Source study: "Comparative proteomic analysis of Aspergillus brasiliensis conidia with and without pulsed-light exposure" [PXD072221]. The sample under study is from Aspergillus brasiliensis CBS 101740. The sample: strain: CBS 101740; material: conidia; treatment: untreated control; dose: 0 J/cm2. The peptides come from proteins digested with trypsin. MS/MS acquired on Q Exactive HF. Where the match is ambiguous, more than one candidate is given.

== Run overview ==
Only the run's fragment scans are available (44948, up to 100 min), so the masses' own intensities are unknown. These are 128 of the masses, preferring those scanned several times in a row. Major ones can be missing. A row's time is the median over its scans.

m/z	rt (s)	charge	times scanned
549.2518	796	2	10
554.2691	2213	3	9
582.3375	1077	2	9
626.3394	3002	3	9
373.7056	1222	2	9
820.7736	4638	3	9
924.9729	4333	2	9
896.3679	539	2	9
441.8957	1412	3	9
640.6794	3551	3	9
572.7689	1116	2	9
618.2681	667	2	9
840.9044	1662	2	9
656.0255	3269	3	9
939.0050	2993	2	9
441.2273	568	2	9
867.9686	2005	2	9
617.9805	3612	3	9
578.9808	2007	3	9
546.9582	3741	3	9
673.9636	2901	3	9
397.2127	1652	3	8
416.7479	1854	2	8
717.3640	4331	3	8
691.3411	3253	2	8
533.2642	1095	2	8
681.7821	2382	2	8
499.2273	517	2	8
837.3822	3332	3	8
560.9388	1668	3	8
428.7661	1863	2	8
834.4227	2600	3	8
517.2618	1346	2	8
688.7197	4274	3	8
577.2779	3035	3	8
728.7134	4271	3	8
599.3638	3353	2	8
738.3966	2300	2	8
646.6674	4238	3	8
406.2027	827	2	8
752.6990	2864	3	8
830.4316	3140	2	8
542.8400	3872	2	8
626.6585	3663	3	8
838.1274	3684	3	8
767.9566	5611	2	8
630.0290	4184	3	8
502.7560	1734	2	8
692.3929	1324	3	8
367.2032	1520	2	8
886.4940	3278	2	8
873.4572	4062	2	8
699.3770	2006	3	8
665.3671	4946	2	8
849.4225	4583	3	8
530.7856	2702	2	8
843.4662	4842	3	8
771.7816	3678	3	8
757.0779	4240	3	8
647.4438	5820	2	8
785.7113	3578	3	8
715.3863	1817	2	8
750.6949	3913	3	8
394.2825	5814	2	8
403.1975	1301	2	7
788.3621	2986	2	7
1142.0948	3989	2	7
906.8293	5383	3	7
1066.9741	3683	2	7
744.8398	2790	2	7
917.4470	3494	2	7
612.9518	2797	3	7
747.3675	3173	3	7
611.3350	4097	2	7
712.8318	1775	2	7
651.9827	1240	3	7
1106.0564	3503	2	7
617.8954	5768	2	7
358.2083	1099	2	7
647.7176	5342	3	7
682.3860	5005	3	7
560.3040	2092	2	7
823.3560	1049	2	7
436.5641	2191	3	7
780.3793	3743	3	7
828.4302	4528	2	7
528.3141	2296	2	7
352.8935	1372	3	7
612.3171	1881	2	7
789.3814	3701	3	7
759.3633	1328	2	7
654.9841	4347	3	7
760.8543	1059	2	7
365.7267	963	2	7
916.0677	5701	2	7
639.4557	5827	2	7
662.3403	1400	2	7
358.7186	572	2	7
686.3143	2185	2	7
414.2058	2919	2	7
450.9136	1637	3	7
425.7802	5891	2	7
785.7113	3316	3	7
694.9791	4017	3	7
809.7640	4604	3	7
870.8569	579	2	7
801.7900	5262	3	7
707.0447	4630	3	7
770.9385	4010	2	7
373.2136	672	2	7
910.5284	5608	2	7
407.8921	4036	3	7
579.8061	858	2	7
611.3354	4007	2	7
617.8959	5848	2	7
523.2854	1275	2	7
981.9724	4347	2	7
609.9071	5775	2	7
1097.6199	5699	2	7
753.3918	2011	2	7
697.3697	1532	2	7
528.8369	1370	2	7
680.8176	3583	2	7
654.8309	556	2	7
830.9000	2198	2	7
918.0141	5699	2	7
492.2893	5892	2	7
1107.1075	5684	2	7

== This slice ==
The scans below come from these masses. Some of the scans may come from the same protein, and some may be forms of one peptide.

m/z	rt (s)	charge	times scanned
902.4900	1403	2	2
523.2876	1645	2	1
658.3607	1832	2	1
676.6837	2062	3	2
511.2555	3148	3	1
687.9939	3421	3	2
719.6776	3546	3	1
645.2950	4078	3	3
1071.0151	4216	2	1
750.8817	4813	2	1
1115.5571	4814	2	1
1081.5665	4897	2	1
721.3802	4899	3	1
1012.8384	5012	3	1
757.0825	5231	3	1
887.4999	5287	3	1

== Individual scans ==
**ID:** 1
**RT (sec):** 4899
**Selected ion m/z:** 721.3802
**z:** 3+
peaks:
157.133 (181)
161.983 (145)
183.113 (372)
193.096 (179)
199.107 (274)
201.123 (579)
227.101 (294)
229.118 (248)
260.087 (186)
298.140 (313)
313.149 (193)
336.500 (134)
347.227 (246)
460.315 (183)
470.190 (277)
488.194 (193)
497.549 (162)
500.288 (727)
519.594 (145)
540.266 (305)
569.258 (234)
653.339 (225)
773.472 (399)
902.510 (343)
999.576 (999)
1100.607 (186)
Peptide: EVSDGVIAAGYTPEALEILSK
Certainty: strong
Protein: MGS-like domain-containing protein (ASPBRDRAFT_44222, A0A1L9UI06)
Ions assigned:
mz,ion
199.107,TP internal
201.123,a2
227.101,PE internal
229.118,b2
260.087,SDG internal
298.140,b3-H2O
347.227,y3
460.315,y4
470.190,b5-H2O
488.194,b5
500.288,y9++
540.266,PEALE internal
569.258,b6-H2O
773.472,y7
902.510,y8
999.576,y9
1100.607,y10

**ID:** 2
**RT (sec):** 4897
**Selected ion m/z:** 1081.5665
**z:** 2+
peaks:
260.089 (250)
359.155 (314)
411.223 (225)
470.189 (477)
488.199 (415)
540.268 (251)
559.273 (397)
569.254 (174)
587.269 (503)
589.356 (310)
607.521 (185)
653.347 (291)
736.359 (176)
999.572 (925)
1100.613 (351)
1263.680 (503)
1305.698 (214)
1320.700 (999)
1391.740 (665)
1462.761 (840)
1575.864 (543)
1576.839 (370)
Same neutral mass as scan 1, in a different charge state and at about the same time. Recurring here: that scan's b5, y9 and y10.
Peptide: EVSDGVIAAGYTPEALEILSK
Certainty: strong
Protein: MGS-like domain-containing protein (ASPBRDRAFT_44222, A0A1L9UI06)
Ions assigned:
mz,ion
260.089,SDG internal
359.155,VSDG internal
411.223,PEAL internal
470.189,b5-H2O
488.199,b5
540.268,PEALE internal
559.273,a6
569.254,b6-H2O
587.269,b6
589.356,y5
653.347,PEALEI internal
999.572,y9
1100.613,y10
1263.680,y11
1320.700,y12
1391.740,y13
1575.864,y15

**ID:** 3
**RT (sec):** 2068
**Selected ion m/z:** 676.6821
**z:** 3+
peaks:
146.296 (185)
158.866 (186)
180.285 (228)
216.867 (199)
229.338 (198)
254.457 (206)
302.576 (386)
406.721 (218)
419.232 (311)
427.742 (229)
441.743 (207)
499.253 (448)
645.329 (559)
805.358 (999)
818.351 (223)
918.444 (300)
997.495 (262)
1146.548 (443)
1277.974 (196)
Peptide: RPDKSNAIDLLC(cam)SGQTPR
Certainty: strong
Protein: MGS-like domain-containing protein (ASPBRDRAFT_44222, A0A1L9UI06)
Ions assigned:
mz,ion
441.743,b8++
499.253,b9++
645.329,y6
805.358,y7
918.444,y8
997.495,b9
1146.548,y10

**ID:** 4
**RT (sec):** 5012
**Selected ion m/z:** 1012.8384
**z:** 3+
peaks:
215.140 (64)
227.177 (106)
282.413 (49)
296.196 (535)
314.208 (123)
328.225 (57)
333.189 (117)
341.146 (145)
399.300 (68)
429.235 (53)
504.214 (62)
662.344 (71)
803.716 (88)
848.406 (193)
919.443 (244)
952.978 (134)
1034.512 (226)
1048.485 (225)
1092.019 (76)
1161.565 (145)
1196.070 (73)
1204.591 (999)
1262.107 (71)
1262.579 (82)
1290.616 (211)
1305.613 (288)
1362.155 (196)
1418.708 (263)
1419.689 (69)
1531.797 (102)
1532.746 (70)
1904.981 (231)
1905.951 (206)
Peptide: VTILSDPQDYPEFLKELEAGEITDASR
Certainty: very strong
Protein: MGS-like domain-containing protein (ASPBRDRAFT_44222, A0A1L9UI06)
Ions assigned:
mz,ion
215.140,TI internal
227.177,IL internal
296.196,b3-H2O
314.208,b3
328.225,TIL internal
333.189,y3
341.146,DPQ internal
429.235,ILSD internal
662.344,y6
848.406,y8
919.443,y9
952.978,y17++
1034.512,y18++
1048.485,y10
1092.019,y19++
1161.565,y11
1196.070,y21-NH3++
1204.591,y21++
1262.107,y22++
1290.616,y12
1305.613,y23++
1362.155,y24++
1418.708,y13
1531.797,y14
1904.981,y17

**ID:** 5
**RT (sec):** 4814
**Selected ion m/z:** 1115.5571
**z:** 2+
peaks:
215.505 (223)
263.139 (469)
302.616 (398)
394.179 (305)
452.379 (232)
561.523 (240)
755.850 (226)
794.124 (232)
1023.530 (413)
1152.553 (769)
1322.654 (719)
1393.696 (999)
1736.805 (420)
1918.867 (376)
Peptide: VYMVDDIAGIESSGLAQAYAR selected as M+1
Certainty: strong
Protein: MGS-like domain-containing protein (ASPBRDRAFT_44222, A0A1L9UI06)
Ions assigned:
mz,ion
263.139,b2
394.179,b3
1023.530,y10
1152.553,y11
1322.654,y13
1393.696,y14

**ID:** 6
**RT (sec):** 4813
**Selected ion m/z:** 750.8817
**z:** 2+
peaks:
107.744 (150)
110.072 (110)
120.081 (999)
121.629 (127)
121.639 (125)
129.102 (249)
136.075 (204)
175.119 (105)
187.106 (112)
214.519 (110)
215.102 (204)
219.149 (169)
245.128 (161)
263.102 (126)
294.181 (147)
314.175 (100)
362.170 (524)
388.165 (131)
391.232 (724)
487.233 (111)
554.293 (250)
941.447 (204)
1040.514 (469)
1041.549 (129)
Peptide: VDFVVC(cam)NLYPFK
Certainty: very strong
Protein: MGS-like domain-containing protein (ASPBRDRAFT_44222, A0A1L9UI06)
Ions assigned:
mz,ion
120.081,imm. F
129.102,y1-H2O
136.075,imm. Y
187.106,a2
215.102,b2
245.128,PF internal
263.102,DF internal
294.181,y2
362.170,b3
388.165,C(cam)NL internal
391.232,y3
487.233,VC(cam)NL internal
554.293,y4
941.447,y7
1040.514,y8

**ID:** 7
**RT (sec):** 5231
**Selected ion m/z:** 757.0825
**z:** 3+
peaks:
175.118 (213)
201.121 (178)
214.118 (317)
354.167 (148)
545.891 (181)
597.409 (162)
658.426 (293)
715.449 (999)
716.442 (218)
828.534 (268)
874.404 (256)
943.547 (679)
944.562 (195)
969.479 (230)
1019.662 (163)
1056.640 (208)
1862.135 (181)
Peptide: VNVTIEEAVEEIDIGGVTLLR
Certainty: strong
Protein: MGS-like domain-containing protein (ASPBRDRAFT_44222, A0A1L9UI06)
Ions assigned:
mz,ion
175.118,y1
201.121,VT internal
214.118,b2
658.426,y6
715.449,y7
828.534,y8
943.547,y9
1056.640,y10

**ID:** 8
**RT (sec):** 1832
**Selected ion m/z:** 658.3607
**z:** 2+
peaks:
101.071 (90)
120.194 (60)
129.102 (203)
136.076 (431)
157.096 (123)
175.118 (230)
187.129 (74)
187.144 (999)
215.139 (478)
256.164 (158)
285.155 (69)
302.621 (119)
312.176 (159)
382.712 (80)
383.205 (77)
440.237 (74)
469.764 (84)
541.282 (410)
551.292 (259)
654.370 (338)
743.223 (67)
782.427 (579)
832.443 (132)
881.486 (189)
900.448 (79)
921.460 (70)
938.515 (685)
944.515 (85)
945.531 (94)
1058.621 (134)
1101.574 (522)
Peptide: TLYGVQLTQHR
Certainty: very strong
Protein: MGS-like domain-containing protein (ASPBRDRAFT_44222, A0A1L9UI06)
Ions assigned:
mz,ion
101.071,imm. Q
129.102,GV-CO internal
136.076,imm. Y
157.096,GV internal
175.118,y1
187.144,a2
215.139,b2
285.155,GVQ internal
312.176,y2
382.712,y6-H2O++
383.205,y6-NH3++
440.237,y3
469.764,y8++
541.282,y4
551.292,y9++
654.370,y5
782.427,y6
881.486,y7
938.515,y8
1101.574,y9

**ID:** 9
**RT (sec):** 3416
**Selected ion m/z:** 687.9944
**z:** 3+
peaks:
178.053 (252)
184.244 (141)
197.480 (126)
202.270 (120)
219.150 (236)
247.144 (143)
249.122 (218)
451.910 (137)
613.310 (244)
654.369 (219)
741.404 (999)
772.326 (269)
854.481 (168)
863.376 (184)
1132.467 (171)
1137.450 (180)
Peptide: AFEHTADYDSAISGFFRK
Certainty: strong
Protein: MGS-like domain-containing protein (ASPBRDRAFT_44222, A0A1L9UI06)
Ions assigned:
mz,ion
654.369,y5
741.404,y6
772.326,b7
854.481,y7
1137.450,b10

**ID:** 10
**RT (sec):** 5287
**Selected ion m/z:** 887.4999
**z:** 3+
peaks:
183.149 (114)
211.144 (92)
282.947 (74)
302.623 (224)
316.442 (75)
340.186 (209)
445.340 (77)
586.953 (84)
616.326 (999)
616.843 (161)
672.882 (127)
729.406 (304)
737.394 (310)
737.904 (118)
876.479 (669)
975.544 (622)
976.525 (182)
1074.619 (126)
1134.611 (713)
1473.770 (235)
Peptide: ASLVLIAHDVDPIELVVFLPALC(cam)R
Certainty: strong
Protein: 60S ribosomal protein L7A (ASPBRDRAFT_73682, A0A1L9UNP3)
Ions assigned:
mz,ion
183.149,PI-CO internal
211.144,PI internal
340.186,PIE internal
616.326,y5
672.882,b13++
729.406,y6
737.394,b14++
876.479,y7
975.544,y8
1074.619,y9
1134.611,b11
1473.770,b14

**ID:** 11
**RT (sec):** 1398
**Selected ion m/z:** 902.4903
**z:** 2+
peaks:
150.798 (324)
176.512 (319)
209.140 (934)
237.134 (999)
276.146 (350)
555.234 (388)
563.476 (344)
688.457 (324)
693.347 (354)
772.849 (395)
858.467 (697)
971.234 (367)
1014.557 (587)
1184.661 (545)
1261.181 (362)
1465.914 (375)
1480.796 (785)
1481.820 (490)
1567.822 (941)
Peptide: HVSPAGAAVGVPLSEKER
Certainty: strong
Protein: MGS-like domain-containing protein (ASPBRDRAFT_44222, A0A1L9UI06)
Ions assigned:
mz,ion
209.140,a2
237.134,b2
858.467,y7
1014.557,y9
1184.661,y11
1480.796,y15

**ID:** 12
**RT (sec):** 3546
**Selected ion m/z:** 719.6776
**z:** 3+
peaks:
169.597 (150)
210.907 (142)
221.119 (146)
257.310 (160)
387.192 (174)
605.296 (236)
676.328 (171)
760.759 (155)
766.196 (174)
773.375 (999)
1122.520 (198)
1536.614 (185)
Peptide: YLVLQM(ox)DENYVPAAEETR
Certainty: weak
Protein: MGS-like domain-containing protein (ASPBRDRAFT_44222, A0A1L9UI06), if the peptide is right
Ions assigned:
mz,ion
387.192,y7++
605.296,y5
676.328,y6
773.375,y7
1122.520,b9

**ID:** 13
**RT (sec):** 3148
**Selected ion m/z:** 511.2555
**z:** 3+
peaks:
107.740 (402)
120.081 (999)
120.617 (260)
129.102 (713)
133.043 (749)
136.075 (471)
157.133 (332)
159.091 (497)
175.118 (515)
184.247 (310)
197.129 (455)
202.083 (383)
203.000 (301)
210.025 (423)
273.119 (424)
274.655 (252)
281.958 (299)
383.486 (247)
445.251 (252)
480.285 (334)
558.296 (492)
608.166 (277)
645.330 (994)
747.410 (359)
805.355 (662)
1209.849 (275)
Peptide: SNAIDLLC(cam)SGQTPR
Certainty: strong
Protein: MGS-like domain-containing protein (ASPBRDRAFT_44222, A0A1L9UI06)
Ions assigned:
mz,ion
133.043,imm. C(cam)
175.118,y1
202.083,b2
273.119,b3
558.296,y5
645.330,y6
805.355,y7

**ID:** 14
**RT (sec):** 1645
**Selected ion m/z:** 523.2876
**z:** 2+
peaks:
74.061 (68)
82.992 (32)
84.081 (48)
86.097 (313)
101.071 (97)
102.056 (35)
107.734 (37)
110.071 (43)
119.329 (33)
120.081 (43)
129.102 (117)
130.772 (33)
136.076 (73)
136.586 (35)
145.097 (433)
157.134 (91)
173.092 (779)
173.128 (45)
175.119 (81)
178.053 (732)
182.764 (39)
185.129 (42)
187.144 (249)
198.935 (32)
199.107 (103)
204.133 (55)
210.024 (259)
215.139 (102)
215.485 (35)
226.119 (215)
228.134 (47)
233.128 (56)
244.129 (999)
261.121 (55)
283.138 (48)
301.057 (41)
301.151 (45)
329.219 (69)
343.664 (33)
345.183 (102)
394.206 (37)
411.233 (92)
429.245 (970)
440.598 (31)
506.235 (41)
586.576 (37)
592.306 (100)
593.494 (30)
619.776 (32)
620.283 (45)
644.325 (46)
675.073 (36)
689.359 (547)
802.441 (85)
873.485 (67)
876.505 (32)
Peptide: TAALPYPQGK
Certainty: very strong
Protein: 60S ribosomal protein L7A (ASPBRDRAFT_73682, A0A1L9UNP3)
Ions assigned:
mz,ion
74.061,a1
84.081,imm. K-NH3
86.097,imm. L/I
101.071,imm. Q
129.102,y1-H2O
136.076,imm. Y
145.097,a2
157.134,AL-CO internal
173.092,b2
185.129,AL internal
204.133,y2
226.119,b3-H2O
233.128,PY-CO internal
244.129,b3
261.121,PY internal
283.138,PQG internal
345.183,y6++
411.233,y4-H2O
429.245,y4
592.306,y5
689.359,y6
802.441,y7
873.485,y8

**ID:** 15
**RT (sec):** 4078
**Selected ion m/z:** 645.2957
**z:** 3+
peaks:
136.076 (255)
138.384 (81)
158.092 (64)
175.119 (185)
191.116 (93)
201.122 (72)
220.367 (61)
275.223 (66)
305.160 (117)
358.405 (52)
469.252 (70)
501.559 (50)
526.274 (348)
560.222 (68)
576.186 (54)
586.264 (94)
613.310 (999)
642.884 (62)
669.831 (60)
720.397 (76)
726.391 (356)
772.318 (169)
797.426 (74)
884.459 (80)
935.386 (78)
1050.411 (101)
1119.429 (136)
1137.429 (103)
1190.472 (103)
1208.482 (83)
Relative to scan 9, the neutral mass is about 128.10 Da lighter. The peaks in common include scan 9's b7 and b10. Shifted by that mass: that scan's y5 to 526.274 (y4 here), y6 to 613.310 (y5 here), y7 to 726.391 (y6 here).
Peptide: AFEHTADYDSAISGFFR
Certainty: very strong
Protein: MGS-like domain-containing protein (ASPBRDRAFT_44222, A0A1L9UI06)
Ions assigned:
mz,ion
136.076,imm. Y
158.092,y1-NH3
175.119,y1
191.116,a2
201.122,IS internal
305.160,y2-NH3
469.252,y3
526.274,y4
560.222,b10-H2O++
586.264,b5
613.310,y5
726.391,y6
772.318,b7
797.426,y7
884.459,y8
935.386,b8
1050.411,b9
1119.429,b10-H2O
1137.429,b10
1190.472,b11-H2O
1208.482,b11

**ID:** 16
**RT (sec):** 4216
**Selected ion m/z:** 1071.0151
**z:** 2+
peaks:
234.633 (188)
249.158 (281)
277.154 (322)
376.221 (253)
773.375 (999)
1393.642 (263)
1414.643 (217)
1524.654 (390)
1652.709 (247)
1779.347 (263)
Peptide: YLVLQMDENYVPAAEETR
Certainty: strong
Protein: MGS-like domain-containing protein (ASPBRDRAFT_44222, A0A1L9UI06)
Ions assigned:
mz,ion
249.158,a2
277.154,b2
376.221,b3
773.375,y7
1524.654,y13
1652.709,y14

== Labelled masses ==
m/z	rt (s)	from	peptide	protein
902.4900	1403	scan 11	HVSPAGAAVGVPLSEKER	MGS-like domain-containing protein (A0A1L9UI06)
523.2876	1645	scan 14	TAALPYPQGK	60S ribosomal protein L7A (A0A1L9UNP3)
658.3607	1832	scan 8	TLYGVQLTQHR	MGS-like domain-containing protein (A0A1L9UI06)
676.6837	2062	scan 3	RPDKSNAIDLLC(cam)SGQTPR	MGS-like domain-containing protein (A0A1L9UI06)
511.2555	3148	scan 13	SNAIDLLC(cam)SGQTPR	MGS-like domain-containing protein (A0A1L9UI06)
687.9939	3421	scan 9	AFEHTADYDSAISGFFRK	MGS-like domain-containing protein (A0A1L9UI06)
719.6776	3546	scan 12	YLVLQM(ox)DENYVPAAEETR (uncertain)	MGS-like domain-containing protein (A0A1L9UI06), if the peptide is right
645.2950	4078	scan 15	AFEHTADYDSAISGFFR	MGS-like domain-containing protein (A0A1L9UI06)
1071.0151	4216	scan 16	YLVLQMDENYVPAAEETR	MGS-like domain-containing protein (A0A1L9UI06)
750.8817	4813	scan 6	VDFVVC(cam)NLYPFK	MGS-like domain-containing protein (A0A1L9UI06)
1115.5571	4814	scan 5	VYMVDDIAGIESSGLAQAYAR selected as M+1	MGS-like domain-containing protein (A0A1L9UI06)
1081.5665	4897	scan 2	EVSDGVIAAGYTPEALEILSK	MGS-like domain-containing protein (A0A1L9UI06)
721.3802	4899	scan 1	EVSDGVIAAGYTPEALEILSK	MGS-like domain-containing protein (A0A1L9UI06)
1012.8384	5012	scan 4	VTILSDPQDYPEFLKELEAGEITDASR	MGS-like domain-containing protein (A0A1L9UI06)
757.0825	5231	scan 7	VNVTIEEAVEEIDIGGVTLLR	MGS-like domain-containing protein (A0A1L9UI06)
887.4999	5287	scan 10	ASLVLIAHDVDPIELVVFLPALC(cam)R	60S ribosomal protein L7A (A0A1L9UNP3)

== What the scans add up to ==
- Scans 1, 2, 3, 4, 5, 6, 7, 8, 9, 11, 13, 15 and 16: 12 peptides of MGS-like domain-containing protein (ASPBRDRAFT_44222, A0A1L9UI06). These scans cover residues 96-107, 113-133, 142-168, 175-192, 265-282, 284-304, 335-355, 361-389 and 486-503 of its 595 residues. Scan 12 may belong here too.
- Scans 10 and 14: 2 peptides of 60S ribosomal protein L7A (ASPBRDRAFT_73682, A0A1L9UNP3). These scans cover residues 189-198 and 331-354 of its 442 residues.